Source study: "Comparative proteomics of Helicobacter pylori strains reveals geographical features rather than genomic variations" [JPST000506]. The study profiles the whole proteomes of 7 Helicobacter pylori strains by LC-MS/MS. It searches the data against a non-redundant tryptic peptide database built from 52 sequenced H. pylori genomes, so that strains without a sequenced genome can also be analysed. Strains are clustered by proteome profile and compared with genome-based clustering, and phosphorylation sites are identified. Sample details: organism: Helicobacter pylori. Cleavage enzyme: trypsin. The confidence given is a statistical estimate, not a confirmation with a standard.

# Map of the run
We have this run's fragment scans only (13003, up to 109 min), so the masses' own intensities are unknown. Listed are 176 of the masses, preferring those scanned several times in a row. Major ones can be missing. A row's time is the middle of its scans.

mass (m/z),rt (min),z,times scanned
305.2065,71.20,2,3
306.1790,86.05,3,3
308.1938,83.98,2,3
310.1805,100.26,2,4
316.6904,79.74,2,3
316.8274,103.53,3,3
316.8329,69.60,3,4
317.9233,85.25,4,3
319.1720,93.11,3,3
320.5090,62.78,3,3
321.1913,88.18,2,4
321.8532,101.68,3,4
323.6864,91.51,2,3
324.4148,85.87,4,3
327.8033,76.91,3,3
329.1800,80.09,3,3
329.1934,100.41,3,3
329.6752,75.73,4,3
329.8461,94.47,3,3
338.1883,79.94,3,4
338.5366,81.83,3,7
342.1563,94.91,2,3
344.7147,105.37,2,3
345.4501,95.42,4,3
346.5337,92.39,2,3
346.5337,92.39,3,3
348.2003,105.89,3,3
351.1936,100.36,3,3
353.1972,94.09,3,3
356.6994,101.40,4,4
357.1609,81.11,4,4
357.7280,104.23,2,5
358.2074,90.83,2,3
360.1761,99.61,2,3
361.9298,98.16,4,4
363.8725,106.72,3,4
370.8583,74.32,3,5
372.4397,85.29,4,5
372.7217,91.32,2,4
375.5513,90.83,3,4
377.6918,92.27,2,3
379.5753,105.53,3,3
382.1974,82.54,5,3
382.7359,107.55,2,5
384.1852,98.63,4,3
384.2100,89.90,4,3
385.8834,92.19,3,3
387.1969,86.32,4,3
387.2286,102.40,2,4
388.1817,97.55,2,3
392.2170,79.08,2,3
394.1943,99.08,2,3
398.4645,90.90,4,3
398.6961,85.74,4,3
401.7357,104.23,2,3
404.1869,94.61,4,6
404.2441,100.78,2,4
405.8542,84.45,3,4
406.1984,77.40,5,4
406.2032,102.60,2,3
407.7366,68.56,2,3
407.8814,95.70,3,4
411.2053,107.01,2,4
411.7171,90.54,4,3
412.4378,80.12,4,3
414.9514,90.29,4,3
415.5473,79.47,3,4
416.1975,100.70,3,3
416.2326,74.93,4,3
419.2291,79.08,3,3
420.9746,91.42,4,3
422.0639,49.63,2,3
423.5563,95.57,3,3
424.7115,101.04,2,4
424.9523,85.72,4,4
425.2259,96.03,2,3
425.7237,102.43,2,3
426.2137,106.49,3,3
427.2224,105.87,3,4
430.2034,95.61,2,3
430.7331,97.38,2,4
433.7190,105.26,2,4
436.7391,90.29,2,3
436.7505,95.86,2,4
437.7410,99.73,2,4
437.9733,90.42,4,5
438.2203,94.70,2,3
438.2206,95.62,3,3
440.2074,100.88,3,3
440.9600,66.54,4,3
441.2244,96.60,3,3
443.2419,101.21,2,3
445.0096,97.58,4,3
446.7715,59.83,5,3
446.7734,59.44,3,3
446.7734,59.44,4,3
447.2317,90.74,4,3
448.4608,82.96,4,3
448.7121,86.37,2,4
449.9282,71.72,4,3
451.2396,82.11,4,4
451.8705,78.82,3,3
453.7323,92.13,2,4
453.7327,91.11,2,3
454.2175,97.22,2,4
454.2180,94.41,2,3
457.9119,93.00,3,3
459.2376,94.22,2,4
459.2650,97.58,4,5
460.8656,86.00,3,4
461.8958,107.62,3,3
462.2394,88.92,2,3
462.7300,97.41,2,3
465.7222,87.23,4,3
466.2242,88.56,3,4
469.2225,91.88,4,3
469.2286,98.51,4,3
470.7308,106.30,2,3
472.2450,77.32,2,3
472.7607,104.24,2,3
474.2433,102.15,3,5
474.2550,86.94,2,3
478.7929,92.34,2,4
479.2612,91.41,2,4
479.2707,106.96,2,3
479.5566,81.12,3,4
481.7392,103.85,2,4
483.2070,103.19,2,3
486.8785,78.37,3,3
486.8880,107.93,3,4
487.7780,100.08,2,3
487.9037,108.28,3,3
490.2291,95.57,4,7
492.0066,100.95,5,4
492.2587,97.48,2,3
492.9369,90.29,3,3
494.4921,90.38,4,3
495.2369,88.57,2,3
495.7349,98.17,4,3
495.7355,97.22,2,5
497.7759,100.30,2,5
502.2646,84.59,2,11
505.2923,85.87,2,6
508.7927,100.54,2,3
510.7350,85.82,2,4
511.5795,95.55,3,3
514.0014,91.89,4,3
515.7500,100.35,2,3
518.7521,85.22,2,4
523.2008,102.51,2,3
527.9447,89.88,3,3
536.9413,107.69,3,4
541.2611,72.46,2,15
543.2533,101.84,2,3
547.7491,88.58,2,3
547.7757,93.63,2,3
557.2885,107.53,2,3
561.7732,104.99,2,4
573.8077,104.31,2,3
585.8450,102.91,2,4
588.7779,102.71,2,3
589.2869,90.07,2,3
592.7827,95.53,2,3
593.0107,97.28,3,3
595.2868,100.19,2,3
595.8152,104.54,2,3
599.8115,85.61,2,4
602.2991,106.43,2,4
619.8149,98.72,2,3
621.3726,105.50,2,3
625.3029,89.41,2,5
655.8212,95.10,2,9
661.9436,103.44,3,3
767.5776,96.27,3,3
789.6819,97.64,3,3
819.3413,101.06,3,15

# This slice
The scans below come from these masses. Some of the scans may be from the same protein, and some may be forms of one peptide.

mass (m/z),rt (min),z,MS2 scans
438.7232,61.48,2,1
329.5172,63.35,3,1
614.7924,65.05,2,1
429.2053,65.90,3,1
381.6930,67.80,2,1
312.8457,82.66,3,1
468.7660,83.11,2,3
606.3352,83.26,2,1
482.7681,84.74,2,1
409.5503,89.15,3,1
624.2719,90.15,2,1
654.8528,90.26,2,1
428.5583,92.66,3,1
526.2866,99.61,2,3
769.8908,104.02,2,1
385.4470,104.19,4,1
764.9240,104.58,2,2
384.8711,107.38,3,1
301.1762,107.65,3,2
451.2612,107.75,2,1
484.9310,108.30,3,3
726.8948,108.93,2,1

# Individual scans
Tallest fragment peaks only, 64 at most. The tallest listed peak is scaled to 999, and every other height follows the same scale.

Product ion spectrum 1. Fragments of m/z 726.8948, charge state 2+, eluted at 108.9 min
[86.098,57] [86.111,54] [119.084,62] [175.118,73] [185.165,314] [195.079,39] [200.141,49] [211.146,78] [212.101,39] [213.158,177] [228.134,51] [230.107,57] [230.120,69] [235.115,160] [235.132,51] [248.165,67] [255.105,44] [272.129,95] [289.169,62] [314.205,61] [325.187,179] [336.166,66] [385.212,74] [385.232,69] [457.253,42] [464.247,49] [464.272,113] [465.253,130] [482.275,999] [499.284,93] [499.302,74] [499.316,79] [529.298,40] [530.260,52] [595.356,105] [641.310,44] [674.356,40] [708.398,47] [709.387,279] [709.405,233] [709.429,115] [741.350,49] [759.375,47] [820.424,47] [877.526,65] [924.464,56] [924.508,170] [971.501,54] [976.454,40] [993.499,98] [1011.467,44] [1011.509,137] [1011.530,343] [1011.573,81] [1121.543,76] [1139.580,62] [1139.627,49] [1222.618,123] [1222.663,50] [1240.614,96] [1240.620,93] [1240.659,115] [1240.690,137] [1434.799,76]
Possible sequences:
1) VITQSSQNLPHTK [99%]
Ion assignments: 248.165 -> y2, 385.212 -> y3, 482.275 -> y4, 595.356 -> y5, 709.405 -> y6, 924.508 -> y8, 1011.530 -> y9, 1139.580 -> y10, 1240.620 -> y11, 213.158 -> b2, 314.205 -> b3, 529.298 -> b5, 971.501 -> b9, 465.253 -> y4-NH3, 820.424 -> y7-NH3, 993.499 -> y9-H2O, 1222.618 -> y11-H2O, 185.165 -> a2, 200.141 -> NL-CO internal, 211.146 -> LP internal, 228.134 -> NL internal, 325.187 -> NLP internal, 336.166 -> PHT internal, 86.098 -> L/I immonium

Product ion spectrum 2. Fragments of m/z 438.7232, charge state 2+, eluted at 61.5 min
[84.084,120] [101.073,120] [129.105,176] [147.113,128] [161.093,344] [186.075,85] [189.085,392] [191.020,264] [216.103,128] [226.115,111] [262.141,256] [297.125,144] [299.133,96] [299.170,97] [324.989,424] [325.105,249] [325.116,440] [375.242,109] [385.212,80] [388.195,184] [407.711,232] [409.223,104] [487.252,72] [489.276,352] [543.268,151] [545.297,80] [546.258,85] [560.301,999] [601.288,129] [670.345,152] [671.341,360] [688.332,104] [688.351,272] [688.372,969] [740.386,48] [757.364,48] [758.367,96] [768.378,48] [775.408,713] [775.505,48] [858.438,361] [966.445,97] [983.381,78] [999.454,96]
Possible sequences:
1) TSQANLDK [99%]
Ion assignments: 147.113 -> y1, 262.141 -> y2, 489.276 -> y4, 560.301 -> y5, 688.372 -> y6, 775.408 -> y7, 388.195 -> y7++, 189.085 -> b2, 543.268 -> y5-NH3, 670.345 -> y6-H2O, 671.341 -> y6-NH3, 758.367 -> y7-NH3, 299.133 -> b3-H2O, 161.093 -> a2, 299.170 -> ANL internal, 101.073 -> Q immonium

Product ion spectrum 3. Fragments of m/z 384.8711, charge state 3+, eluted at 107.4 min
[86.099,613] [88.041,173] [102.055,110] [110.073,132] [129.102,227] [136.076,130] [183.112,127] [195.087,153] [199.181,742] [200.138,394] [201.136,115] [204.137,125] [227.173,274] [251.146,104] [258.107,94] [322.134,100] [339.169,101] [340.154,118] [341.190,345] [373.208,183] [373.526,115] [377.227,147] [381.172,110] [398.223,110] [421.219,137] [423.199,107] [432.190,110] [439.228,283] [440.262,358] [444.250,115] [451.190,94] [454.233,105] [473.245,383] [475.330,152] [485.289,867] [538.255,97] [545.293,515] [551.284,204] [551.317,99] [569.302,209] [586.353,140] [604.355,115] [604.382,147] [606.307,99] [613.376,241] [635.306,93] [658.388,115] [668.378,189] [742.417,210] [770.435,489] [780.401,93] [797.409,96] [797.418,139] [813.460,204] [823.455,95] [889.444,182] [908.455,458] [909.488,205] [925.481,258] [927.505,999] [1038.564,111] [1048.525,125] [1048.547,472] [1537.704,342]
Possible sequences:
1) NIQEVEVGHK [99%]
Ion assignments: 341.190 -> y3, 440.262 -> y4, 569.302 -> y5, 668.378 -> y6, 797.418 -> y7, 925.481 -> y8, 1038.564 -> y9, 129.102 -> y1-H2O, 551.284 -> y5-H2O, 780.401 -> y7-NH3, 908.455 -> y8-NH3, 454.233 -> y8-H2O++, 339.169 -> b3-NH3, 200.138 -> a2, 423.199 -> EVGH internal, 86.099 -> L/I immonium, 102.055 -> E immonium, 110.073 -> H immonium

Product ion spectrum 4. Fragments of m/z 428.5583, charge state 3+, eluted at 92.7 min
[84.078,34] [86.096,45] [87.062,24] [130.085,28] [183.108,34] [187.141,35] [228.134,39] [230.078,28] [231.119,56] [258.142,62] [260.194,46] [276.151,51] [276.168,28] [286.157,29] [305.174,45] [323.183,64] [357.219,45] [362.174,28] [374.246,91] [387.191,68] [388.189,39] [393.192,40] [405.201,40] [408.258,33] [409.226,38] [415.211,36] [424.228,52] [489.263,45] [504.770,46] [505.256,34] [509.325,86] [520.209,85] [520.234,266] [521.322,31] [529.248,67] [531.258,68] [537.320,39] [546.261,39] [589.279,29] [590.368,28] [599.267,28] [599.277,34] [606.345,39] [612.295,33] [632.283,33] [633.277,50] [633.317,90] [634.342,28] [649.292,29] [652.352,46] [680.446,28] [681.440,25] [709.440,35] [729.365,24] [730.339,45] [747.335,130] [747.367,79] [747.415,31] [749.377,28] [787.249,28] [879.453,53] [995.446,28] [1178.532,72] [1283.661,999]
Possible sequences:
1) [Carbamidomethyl]-KHTLNLDEEK [50%]
2) KH[Carbamidomethyl]TLNLDEEK [20%]
3) K[Carbamidomethyl]HTLNLDEEK [5%]
Too few site-determining ions to place the modification firmly.
Ion assignments, assuming the first: 276.151 -> y2, 405.201 -> y3, 520.234 -> y4, 633.317 -> y5, 747.367 -> y6, 323.183 -> b2, 424.228 -> b3, 537.320 -> b4, 879.453 -> b7, 504.770 -> b8++, 130.085 -> y1-NH3, 258.142 -> y2-H2O, 387.191 -> y3-H2O, 730.339 -> y6-NH3, 305.174 -> b2-H2O, 634.342 -> b5-NH3, 747.415 -> b6-NH3, 509.325 -> a4, 1283.661 -> parent, 86.096 -> L/I immonium

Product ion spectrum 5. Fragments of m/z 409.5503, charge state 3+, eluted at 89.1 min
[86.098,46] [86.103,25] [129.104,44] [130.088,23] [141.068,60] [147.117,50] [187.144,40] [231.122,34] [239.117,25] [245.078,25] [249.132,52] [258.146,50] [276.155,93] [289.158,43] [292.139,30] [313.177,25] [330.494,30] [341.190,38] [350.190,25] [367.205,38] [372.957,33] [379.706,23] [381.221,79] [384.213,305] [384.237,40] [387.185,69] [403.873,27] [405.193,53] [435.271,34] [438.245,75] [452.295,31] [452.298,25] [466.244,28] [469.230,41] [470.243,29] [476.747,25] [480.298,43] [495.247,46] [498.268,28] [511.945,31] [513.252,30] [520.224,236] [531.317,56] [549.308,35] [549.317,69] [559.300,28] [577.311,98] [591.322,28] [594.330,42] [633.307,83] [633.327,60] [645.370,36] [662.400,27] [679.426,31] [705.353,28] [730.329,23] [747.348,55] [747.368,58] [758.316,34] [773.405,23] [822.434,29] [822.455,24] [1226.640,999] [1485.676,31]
Possible sequences:
1) KHTLNLDEEK [99%]
Ion assignments: 276.155 -> y2, 405.193 -> y3, 520.224 -> y4, 633.307 -> y5, 747.348 -> y6, 367.205 -> b3, 480.298 -> b4, 594.330 -> b5, 822.455 -> b7, 130.088 -> y1-NH3, 258.146 -> y2-H2O, 387.185 -> y3-H2O, 730.329 -> y6-NH3, 249.132 -> b2-NH3, 577.311 -> b5-NH3, 289.158 -> b5-NH3++, 452.295 -> a4, 403.873 -> parent-NH3+++, 1226.640 -> parent, 86.098 -> L/I immonium

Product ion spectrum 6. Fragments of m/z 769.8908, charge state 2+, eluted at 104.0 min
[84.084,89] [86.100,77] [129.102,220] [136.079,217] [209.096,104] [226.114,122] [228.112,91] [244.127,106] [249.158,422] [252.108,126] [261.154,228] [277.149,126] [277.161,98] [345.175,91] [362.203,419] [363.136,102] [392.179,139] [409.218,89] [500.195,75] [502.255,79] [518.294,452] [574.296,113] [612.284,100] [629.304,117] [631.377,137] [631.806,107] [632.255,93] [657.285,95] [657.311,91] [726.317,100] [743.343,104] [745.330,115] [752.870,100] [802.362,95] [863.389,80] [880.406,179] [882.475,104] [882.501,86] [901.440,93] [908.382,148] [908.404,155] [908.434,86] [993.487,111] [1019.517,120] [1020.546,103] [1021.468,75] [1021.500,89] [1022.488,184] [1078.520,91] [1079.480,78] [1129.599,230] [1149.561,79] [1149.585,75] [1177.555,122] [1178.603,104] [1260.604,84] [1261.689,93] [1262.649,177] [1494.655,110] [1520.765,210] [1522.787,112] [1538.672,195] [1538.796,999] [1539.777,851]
Possible sequences:
1) YIDQHNHIGVTNK [99%]
Ion assignments: 261.154 -> y2, 362.203 -> y3, 518.294 -> y5, 631.377 -> y6, 882.475 -> y8, 574.296 -> y10++, 1262.649 -> y11, 631.806 -> y11++, 277.149 -> b2, 392.179 -> b3, 657.311 -> b5, 908.404 -> b7, 1021.500 -> b8, 1078.520 -> b9, 1177.555 -> b10, 129.102 -> y1-H2O, 244.127 -> y2-NH3, 345.175 -> y3-NH3, 1129.599 -> y10-H2O, 1260.604 -> b11-H2O, 249.158 -> a2, 629.304 -> a5, 880.406 -> a7, 993.487 -> a8, 502.255 -> HNHI internal

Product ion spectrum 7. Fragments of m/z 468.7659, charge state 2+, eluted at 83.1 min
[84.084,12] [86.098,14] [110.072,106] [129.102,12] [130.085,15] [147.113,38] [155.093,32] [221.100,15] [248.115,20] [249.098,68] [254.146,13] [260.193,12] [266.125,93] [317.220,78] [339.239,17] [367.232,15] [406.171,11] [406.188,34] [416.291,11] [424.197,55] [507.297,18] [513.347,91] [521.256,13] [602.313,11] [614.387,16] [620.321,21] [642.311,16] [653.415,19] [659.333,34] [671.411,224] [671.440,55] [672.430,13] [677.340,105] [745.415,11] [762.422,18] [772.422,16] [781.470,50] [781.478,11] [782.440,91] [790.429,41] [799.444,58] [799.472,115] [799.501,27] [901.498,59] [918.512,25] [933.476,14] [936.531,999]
Possible sequences:
1) HQGTPVGLK [99%]
Ion assignments: 147.113 -> y1, 260.193 -> y2, 317.220 -> y3, 416.291 -> y4, 513.347 -> y5, 614.387 -> y6, 671.411 -> y7, 799.472 -> y8, 266.125 -> b2, 424.197 -> b4, 521.256 -> b5, 620.321 -> b6, 677.340 -> b7, 790.429 -> b8, 129.102 -> y1-H2O, 130.085 -> y1-NH3, 781.470 -> y8-H2O, 782.440 -> y8-NH3, 248.115 -> b2-H2O, 249.098 -> b2-NH3, 406.188 -> b4-H2O, 602.313 -> b6-H2O, 659.333 -> b7-H2O, 772.422 -> b8-H2O, 936.531 -> parent, 86.098 -> L/I immonium, 110.072 -> H immonium

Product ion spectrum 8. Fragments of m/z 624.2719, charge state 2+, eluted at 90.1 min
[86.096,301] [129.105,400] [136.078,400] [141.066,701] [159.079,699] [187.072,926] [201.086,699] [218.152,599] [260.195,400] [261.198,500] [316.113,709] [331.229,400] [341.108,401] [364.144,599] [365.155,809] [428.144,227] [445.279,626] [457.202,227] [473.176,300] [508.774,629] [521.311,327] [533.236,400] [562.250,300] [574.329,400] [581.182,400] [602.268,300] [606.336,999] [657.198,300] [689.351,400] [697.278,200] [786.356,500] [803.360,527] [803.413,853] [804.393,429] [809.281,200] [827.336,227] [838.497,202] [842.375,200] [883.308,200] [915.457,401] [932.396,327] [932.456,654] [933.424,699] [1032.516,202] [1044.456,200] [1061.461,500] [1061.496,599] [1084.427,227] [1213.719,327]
Possible sequences:
1) GEEENDENLAK [99%]
Ion assignments: 218.152 -> y2, 331.229 -> y3, 445.279 -> y4, 574.329 -> y5, 689.351 -> y6, 1061.461 -> y9, 187.072 -> b2, 316.113 -> b3, 786.356 -> y7-NH3, 1044.456 -> y9-NH3, 657.198 -> b6-NH3, 1084.427 -> b10-NH3, 159.079 -> a2, 86.096 -> L/I immonium

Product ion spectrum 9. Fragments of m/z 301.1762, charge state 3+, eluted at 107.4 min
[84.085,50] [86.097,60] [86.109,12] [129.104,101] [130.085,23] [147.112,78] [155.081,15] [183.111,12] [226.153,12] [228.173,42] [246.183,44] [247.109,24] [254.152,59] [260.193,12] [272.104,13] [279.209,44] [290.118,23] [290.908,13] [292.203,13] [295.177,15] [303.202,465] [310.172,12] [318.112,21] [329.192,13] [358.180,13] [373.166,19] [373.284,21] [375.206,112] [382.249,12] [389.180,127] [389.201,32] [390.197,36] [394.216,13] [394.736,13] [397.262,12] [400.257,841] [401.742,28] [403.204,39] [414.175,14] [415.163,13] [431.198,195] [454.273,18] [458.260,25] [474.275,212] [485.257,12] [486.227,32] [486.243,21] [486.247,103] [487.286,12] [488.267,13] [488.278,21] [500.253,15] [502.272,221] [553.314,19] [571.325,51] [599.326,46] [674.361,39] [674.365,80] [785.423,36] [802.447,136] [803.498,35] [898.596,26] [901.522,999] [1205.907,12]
Possible sequences:
1) MVGTLPGVK [98%]
Ion assignments: 147.112 -> y1, 246.183 -> y2, 303.202 -> y3, 400.257 -> y4, 389.180 -> b4, 502.272 -> b5, 599.326 -> b6, 129.104 -> y1-H2O, 130.085 -> y1-NH3, 228.173 -> y2-H2O, 474.275 -> a5, 571.325 -> a6, 295.177 -> parent-H2O+++, 901.522 -> parent, 254.152 -> PGV internal, 86.097 -> L/I immonium

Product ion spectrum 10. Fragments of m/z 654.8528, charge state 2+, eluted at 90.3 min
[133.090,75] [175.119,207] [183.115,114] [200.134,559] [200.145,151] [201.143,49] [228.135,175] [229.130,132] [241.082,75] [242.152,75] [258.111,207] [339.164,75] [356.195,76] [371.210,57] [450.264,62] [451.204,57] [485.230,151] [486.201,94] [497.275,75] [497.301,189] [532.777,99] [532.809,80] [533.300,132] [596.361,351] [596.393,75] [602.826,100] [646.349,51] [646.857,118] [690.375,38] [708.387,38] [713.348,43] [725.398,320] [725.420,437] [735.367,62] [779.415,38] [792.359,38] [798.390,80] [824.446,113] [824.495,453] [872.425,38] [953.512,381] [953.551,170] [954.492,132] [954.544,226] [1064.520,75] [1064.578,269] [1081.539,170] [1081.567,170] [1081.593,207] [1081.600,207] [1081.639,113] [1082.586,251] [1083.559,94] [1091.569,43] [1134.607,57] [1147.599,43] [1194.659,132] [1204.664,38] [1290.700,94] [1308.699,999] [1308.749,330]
Relative to scan 3, this peptide measures about 156.10 Da heavier. Moved by the same mass: that scan's y3 to 497.301 (y4 here), y4 to 596.361 (y5 here), y5 to 725.398 (y6 here), y7 to 953.512 (y8 here), y8 to 1081.567 (y9 here).
Possible sequences:
1) NIQEVEVGHKR [99%]
Ion assignments: 175.119 -> y1, 497.301 -> y4, 596.361 -> y5, 725.398 -> y6, 953.512 -> y8, 1081.567 -> y9, 1194.659 -> y10, 228.135 -> b2, 356.195 -> b3, 485.230 -> b4, 713.348 -> b6, 1134.607 -> b10, 708.387 -> y6-NH3, 532.777 -> y9-NH3++, 339.164 -> b3-NH3, 646.349 -> parent-NH3++, 1308.699 -> parent

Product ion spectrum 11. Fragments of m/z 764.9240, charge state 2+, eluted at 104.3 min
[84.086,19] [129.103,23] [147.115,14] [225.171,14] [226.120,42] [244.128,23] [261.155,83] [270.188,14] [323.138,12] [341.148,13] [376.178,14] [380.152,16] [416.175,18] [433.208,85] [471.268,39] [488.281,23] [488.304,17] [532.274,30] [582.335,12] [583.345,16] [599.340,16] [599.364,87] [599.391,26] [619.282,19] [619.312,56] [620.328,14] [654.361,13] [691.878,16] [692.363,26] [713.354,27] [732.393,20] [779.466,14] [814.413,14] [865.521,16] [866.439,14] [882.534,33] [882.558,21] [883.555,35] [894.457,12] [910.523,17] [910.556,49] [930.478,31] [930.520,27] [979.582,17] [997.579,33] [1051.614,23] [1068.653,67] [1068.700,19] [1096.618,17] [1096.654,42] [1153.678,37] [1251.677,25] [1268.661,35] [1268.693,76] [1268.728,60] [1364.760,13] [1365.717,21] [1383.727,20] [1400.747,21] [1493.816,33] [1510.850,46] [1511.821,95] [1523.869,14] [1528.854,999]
Possible sequences:
1) RLSNKPTISVGDNK [99%]
Ion assignments: 147.115 -> y1, 261.155 -> y2, 376.178 -> y3, 433.208 -> y4, 532.274 -> y5, 619.312 -> y6, 732.393 -> y7, 930.478 -> y9, 270.188 -> b2, 471.268 -> b4, 599.364 -> b5, 910.556 -> b8, 997.579 -> b9, 1096.654 -> b10, 1153.678 -> b11, 1268.693 -> b12, 691.878 -> b13++, 129.103 -> y1-H2O, 244.128 -> y2-NH3, 416.175 -> y4-NH3, 582.335 -> b5-NH3, 779.466 -> b7-H2O, 979.582 -> b9-H2O, 1251.677 -> b12-NH3, 1365.717 -> b13-NH3, 882.558 -> a8, 1068.653 -> a10, 1528.854 -> parent

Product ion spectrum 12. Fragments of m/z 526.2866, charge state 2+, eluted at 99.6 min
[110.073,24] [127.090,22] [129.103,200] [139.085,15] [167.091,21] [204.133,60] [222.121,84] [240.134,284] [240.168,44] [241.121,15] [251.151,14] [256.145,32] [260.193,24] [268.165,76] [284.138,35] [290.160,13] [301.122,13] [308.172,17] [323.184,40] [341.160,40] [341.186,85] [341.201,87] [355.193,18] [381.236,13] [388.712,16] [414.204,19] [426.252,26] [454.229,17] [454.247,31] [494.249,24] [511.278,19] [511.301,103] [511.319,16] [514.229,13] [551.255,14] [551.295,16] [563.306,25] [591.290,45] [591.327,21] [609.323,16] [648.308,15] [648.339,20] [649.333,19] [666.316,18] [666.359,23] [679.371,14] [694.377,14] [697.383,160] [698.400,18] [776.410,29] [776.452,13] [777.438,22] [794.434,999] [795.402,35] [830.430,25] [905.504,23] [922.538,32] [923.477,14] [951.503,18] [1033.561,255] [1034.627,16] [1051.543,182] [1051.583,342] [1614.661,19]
Possible sequences:
1) EKPWGIH[Carbamidomethyl]K [65%]
2) EKPWGIHK[Carbamidomethyl] [10%]
Too few site-determining ions to place the modification firmly.
Ion assignments, assuming the first: 511.301 -> y4, 697.383 -> y5, 794.434 -> y6, 922.538 -> y7, 355.193 -> b3, 129.103 -> y1-H2O, 323.184 -> y2-H2O, 905.504 -> y7-NH3, 240.134 -> b2-H2O, 241.121 -> b2-NH3, 308.172 -> IH[Carbamidomethyl] internal, 341.160 -> PWG internal, 454.247 -> PWGI internal, 110.073 -> H immonium

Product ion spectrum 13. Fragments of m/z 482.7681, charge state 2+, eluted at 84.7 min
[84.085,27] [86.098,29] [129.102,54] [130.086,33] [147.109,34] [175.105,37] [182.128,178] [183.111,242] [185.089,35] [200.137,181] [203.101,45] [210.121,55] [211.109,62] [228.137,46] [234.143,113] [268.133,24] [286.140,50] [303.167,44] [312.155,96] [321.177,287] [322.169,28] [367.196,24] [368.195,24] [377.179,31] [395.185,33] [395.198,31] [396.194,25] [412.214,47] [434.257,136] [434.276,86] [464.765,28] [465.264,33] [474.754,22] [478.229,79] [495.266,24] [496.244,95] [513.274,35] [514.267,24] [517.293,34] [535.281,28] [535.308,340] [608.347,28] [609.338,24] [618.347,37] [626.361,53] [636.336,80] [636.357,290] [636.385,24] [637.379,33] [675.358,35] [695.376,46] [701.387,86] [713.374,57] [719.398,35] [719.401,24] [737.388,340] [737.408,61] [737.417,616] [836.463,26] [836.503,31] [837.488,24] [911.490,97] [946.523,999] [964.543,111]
Possible sequences:
1) QVTTTISSK [99%]
Ion assignments: 234.143 -> y2, 321.177 -> y3, 434.257 -> y4, 535.308 -> y5, 636.357 -> y6, 737.408 -> y7, 836.463 -> y8, 228.137 -> b2, 129.102 -> y1-H2O, 130.086 -> y1-NH3, 303.167 -> y3-H2O, 517.293 -> y5-H2O, 618.347 -> y6-H2O, 719.398 -> y7-H2O, 210.121 -> b2-H2O, 211.109 -> b2-NH3, 312.155 -> b3-NH3, 412.214 -> b4-H2O, 513.274 -> b5-H2O, 626.361 -> b6-H2O, 713.374 -> b7-H2O, 200.137 -> a2, 86.098 -> L/I immonium

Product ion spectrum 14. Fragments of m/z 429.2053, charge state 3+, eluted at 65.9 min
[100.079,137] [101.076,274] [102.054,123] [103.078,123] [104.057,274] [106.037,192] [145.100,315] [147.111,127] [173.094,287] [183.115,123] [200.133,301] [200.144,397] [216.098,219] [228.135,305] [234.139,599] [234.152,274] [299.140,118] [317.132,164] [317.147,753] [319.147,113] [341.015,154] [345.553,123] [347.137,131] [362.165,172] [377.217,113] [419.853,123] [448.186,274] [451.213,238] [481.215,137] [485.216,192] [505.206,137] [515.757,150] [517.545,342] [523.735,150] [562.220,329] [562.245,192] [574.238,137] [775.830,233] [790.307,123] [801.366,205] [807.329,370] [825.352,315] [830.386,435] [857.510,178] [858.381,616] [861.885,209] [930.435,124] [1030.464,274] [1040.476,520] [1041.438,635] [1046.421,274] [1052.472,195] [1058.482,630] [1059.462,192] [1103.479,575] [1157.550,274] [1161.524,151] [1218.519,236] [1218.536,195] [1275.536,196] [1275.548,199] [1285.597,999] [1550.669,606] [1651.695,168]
Possible sequences:
1) [Carbamidomethyl]-AVQEDHVTDSK [70%]
Ion assignments: 147.111 -> y1, 801.366 -> y7, 930.435 -> y8, 1058.482 -> y9, 1157.550 -> y10, 228.135 -> b2, 1052.472 -> b9, 1040.476 -> y9-H2O, 1041.438 -> y9-NH3, 200.144 -> a2

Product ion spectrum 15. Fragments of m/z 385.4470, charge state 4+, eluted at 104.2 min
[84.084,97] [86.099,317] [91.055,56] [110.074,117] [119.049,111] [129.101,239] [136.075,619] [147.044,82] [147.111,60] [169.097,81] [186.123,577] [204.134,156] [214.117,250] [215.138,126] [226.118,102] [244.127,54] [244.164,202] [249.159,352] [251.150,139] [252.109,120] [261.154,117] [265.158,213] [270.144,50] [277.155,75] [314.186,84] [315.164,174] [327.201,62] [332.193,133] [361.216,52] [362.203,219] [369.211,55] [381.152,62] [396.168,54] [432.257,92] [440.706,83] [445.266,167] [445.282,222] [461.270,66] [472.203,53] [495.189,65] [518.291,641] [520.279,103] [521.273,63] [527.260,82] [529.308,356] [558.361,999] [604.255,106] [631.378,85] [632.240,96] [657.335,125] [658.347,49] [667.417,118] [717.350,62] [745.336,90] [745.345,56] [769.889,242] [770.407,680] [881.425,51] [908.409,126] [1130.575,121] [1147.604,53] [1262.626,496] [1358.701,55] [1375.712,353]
Same neutral mass as scan 6, at another charge and at about the same time. Recurring here: scan 6's b2, b7, y2, y3, y5, y6 and y11.
Possible sequences:
1) YIDQHNHIGVTNK [99%]
Ion assignments: 147.111 -> y1, 261.154 -> y2, 362.203 -> y3, 461.270 -> y4, 518.291 -> y5, 631.378 -> y6, 1147.604 -> y10, 1262.626 -> y11, 1375.712 -> y12, 277.155 -> b2, 908.409 -> b7, 129.101 -> y1-H2O, 244.127 -> y2-NH3, 1130.575 -> y10-NH3, 1358.701 -> y12-NH3, 249.159 -> a2, 769.889 -> parent++, 315.164 -> VTN internal, 381.152 -> DQH internal, 86.099 -> L/I immonium, 110.074 -> H immonium, 136.075 -> Y immonium

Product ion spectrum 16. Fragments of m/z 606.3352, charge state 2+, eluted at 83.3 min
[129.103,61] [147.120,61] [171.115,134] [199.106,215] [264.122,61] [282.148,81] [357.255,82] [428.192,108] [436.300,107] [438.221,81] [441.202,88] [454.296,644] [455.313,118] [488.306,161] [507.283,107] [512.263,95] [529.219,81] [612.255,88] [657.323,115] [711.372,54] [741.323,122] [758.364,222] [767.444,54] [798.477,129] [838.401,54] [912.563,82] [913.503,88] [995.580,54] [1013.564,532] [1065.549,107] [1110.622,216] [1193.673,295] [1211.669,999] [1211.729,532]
Possible sequences:
1) TPTNDTKPPLK [99%]
Ion assignments: 357.255 -> y3, 454.296 -> y4, 798.477 -> y7, 1013.564 -> y9, 507.283 -> y9++, 1110.622 -> y10, 199.106 -> b2, 529.219 -> b5, 758.364 -> b7, 1065.549 -> b10, 129.103 -> y1-H2O, 282.148 -> b3-H2O, 612.255 -> b6-H2O, 838.401 -> b8-NH3, 171.115 -> a2

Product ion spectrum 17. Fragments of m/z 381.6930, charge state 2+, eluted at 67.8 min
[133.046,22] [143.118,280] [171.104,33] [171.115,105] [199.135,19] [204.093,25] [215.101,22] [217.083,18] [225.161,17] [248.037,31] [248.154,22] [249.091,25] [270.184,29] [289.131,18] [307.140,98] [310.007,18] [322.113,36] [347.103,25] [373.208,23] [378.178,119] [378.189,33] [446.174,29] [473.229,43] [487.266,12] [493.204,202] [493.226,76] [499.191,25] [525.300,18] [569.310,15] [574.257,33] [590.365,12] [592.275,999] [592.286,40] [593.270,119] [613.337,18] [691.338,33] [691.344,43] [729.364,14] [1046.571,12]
Possible sequences:
1) AVVDAC[Carbamidomethyl]K [99%]
Ion assignments: 307.140 -> y2, 378.178 -> y3, 493.204 -> y4, 592.275 -> y5, 691.344 -> y6, 171.115 -> b2, 270.184 -> b3, 289.131 -> y2-H2O, 574.257 -> y5-H2O, 143.118 -> a2, 215.101 -> VD internal, 347.103 -> DAC[Carbamidomethyl] internal

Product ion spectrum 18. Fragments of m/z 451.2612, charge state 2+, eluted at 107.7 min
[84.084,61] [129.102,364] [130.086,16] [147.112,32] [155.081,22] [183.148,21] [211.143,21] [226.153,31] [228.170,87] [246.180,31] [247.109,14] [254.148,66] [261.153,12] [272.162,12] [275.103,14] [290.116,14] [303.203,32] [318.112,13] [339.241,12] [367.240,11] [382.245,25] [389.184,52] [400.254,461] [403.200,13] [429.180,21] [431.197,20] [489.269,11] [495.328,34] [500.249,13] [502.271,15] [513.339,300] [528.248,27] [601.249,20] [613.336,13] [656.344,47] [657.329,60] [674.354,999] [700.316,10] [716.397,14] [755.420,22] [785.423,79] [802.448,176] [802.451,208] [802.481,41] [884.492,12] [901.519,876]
Same neutral mass as scan 9, in a different charge state and at about the same time. Shared peaks include scan 9's b4, b5, y1, y2, y3 and y4.
Possible sequences:
1) MVGTLPGVK [90%]
2) VMGTLPGVK [5%]
Two adjacent residues could be the other way round.
Ion assignments, assuming the first: 147.112 -> y1, 246.180 -> y2, 303.203 -> y3, 400.254 -> y4, 513.339 -> y5, 389.184 -> b4, 502.271 -> b5, 656.344 -> b7, 755.420 -> b8, 129.102 -> y1-H2O, 130.086 -> y1-NH3, 228.170 -> y2-H2O, 382.245 -> y4-H2O, 901.519 -> parent, 254.148 -> PGV internal, 272.162 -> GTL internal

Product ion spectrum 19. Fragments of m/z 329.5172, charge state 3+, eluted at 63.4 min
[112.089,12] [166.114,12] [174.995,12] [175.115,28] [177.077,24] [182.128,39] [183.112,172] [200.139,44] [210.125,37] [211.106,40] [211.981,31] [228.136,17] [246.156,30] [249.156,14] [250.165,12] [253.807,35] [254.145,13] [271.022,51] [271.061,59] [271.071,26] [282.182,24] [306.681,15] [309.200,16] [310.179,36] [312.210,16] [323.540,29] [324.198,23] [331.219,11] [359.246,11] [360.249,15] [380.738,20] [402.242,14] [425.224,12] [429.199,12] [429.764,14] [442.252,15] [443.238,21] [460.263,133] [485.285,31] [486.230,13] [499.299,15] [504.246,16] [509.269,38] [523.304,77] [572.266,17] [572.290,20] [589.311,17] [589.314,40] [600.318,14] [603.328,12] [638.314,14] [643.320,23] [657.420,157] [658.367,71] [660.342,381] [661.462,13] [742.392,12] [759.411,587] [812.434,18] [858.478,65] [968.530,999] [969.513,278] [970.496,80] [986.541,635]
Possible sequences:
1) QVVAEERR [99%]
Ion assignments: 175.115 -> y1, 331.219 -> y2, 166.114 -> y2++, 460.263 -> y3, 589.311 -> y4, 660.342 -> y5, 759.411 -> y6, 253.807 -> y6+++, 858.478 -> y7, 228.136 -> b2, 812.434 -> b7, 442.252 -> y3-H2O, 443.238 -> y3-NH3, 572.290 -> y4-NH3, 643.320 -> y5-NH3, 742.392 -> y6-NH3, 210.125 -> b2-H2O, 211.106 -> b2-NH3, 310.179 -> b3-NH3, 509.269 -> b5-H2O, 638.314 -> b6-H2O, 200.139 -> a2, 986.541 -> parent, 429.199 -> VAEE internal, 486.230 -> AEER internal

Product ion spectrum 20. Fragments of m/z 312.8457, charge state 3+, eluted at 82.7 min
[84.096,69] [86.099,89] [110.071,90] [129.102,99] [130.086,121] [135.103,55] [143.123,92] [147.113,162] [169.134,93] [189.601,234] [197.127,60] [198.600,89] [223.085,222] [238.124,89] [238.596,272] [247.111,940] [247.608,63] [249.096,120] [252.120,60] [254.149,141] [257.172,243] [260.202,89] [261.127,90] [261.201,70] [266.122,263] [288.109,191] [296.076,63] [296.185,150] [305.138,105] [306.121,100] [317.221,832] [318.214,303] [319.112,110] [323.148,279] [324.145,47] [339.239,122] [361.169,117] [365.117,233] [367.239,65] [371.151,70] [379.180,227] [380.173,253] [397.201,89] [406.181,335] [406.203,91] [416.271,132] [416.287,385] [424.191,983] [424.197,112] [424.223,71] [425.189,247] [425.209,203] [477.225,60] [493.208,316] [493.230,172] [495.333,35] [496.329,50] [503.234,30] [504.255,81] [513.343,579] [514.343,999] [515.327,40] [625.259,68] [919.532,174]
The same neutral mass as scan 7, at another charge and at about the same time. Recurring here: scan 7's b2, b4, y1, y3, y4 and y5.
Possible sequences:
1) HQGTPVGLK [99%]
Ion assignments: 147.113 -> y1, 260.202 -> y2, 317.221 -> y3, 416.287 -> y4, 513.343 -> y5, 257.172 -> y5++, 266.122 -> b2, 323.148 -> b3, 424.191 -> b4, 261.127 -> b5++, 129.102 -> y1-H2O, 130.086 -> y1-NH3, 249.096 -> b2-NH3, 305.138 -> b3-H2O, 306.121 -> b3-NH3, 406.181 -> b4-H2O, 503.234 -> b5-H2O, 252.120 -> b5-H2O++, 254.149 -> PVG internal, 86.099 -> L/I immonium, 110.071 -> H immonium

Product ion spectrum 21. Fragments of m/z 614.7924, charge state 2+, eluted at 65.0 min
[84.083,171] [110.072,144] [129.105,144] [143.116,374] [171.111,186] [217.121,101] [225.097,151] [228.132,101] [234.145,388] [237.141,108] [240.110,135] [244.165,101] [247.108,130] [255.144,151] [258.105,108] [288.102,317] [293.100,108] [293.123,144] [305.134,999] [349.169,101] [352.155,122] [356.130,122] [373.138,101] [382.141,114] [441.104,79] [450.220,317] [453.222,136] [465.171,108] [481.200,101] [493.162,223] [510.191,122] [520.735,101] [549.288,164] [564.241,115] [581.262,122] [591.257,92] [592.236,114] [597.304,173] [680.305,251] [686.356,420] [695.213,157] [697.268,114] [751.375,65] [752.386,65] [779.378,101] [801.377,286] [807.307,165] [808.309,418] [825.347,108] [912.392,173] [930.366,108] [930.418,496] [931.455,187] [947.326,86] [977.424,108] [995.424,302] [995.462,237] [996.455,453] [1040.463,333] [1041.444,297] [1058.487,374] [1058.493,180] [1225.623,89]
Possible sequences:
1) AVQEDHVTDSK [99%]
Ion assignments: 234.145 -> y2, 349.169 -> y3, 450.220 -> y4, 549.288 -> y5, 686.356 -> y6, 801.377 -> y7, 930.418 -> y8, 1058.487 -> y9, 171.111 -> b2, 680.305 -> b6, 779.378 -> b7, 995.462 -> b9, 217.121 -> y2-NH3, 912.392 -> y8-H2O, 1040.463 -> y9-H2O, 1041.444 -> y9-NH3, 520.735 -> y9-H2O++, 977.424 -> b9-H2O, 143.116 -> a2, 751.375 -> a7, 373.138 -> QED internal, 110.072 -> H immonium

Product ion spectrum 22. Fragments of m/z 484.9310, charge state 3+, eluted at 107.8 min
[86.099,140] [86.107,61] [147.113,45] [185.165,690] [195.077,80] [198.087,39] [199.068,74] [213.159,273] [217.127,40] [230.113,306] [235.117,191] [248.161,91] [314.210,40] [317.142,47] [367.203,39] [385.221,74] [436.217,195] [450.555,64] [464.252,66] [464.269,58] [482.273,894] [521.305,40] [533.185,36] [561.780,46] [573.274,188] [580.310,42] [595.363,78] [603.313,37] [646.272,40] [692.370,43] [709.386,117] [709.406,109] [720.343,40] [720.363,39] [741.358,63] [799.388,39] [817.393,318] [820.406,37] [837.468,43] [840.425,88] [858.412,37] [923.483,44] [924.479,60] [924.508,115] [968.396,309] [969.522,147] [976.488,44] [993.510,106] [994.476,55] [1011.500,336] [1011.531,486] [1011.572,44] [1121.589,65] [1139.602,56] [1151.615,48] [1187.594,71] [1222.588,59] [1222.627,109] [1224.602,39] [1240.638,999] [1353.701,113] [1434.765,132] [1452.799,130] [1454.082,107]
The same neutral mass as scan 1, at another charge. The peaks in common include that scan's y2, y3, y4, y5, y6, y9, y10 and y11.
Possible sequences:
1) VITQSSQNLPHTK [99%]
Ion assignments: 147.113 -> y1, 248.161 -> y2, 385.221 -> y3, 482.273 -> y4, 595.363 -> y5, 709.406 -> y6, 837.468 -> y7, 924.479 -> y8, 1011.531 -> y9, 1139.602 -> y10, 1240.638 -> y11, 1353.701 -> y12, 213.159 -> b2, 314.210 -> b3, 603.313 -> b11++, 367.203 -> y3-H2O, 464.269 -> y4-H2O, 692.370 -> y6-NH3, 993.510 -> y9-H2O, 994.476 -> y9-NH3, 1121.589 -> y10-H2O, 561.780 -> y10-NH3++, 1222.627 -> y11-H2O, 840.425 -> b8-H2O, 1187.594 -> b11-H2O, 185.165 -> a2, 230.113 -> TQ internal, 86.099 -> L/I immonium

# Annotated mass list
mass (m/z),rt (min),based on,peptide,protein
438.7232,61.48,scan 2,TSQANLDK,pqqE
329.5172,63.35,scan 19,QVVAEERR,pqqE
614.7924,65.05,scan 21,AVQEDHVTDSK,a variant or close relative of Hemolysin (A0AB36KBG7)
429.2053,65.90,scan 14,[Carbamidomethyl]-AVQEDHVTDSK (uncertain),"a variant or close relative of Hemolysin (A0AB36KBG7), if the peptide is right"
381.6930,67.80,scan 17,AVVDAC[Carbamidomethyl]K,ispG
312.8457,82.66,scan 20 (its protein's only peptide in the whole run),HQGTPVGLK,rplY (rests on one peptide)
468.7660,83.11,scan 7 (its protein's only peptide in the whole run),HQGTPVGLK,rplY (rests on one peptide)
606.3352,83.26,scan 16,TPTNDTKPPLK,Competence protein (A0AB36S1W2)
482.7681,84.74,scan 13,QVTTTISSK,a variant or close relative of babB
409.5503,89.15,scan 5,KHTLNLDEEK,M3 family oligoendopeptidase (A0A7K1NZH6)
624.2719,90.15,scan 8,GEEENDENLAK,pgk
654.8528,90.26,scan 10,NIQEVEVGHKR,a variant or close relative of pgk
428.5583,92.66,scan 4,[Carbamidomethyl]-KHTLNLDEEK (only a guess),"M3 family oligoendopeptidase (A0A7K1NZH6), if the peptide is right"
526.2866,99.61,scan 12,EKPWGIH[Carbamidomethyl]K (uncertain),"Outer membrane beta-barrel protein HofC (A0A1Q9JBT2), if the peptide is right"
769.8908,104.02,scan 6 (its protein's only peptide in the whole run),YIDQHNHIGVTNK,Nucleotidyl transferase AbiEii/AbiGii toxin family protein (A0AB73QIJ4) (rests on one peptide)
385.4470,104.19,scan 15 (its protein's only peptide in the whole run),YIDQHNHIGVTNK,Nucleotidyl transferase AbiEii/AbiGii toxin family protein (A0AB73QIJ4) (rests on one peptide)
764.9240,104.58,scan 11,RLSNKPTISVGDNK,fenF
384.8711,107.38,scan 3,NIQEVEVGHK,a variant or close relative of pgk
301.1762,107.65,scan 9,MVGTLPGVK,a variant or close relative of Outer membrane beta-barrel protein HofC (A0A1Q9JBT2)
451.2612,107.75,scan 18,MVGTLPGVK,a variant or close relative of Outer membrane beta-barrel protein HofC (A0A1Q9JBT2)
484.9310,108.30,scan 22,VITQSSQNLPHTK,a variant or close relative of leuS
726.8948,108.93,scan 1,VITQSSQNLPHTK,a variant or close relative of leuS

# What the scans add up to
- Scans 2 and 19: 2 peptides of Zinc protease PqqE (pqqE, O25656). These scans cover residues 122-129 and 153-160 of its 444 residues.
- Scans 3, 8 and 10: 3 peptides of Phosphoglycerate kinase (pgk, Q9ZJP1) or of its close relatives.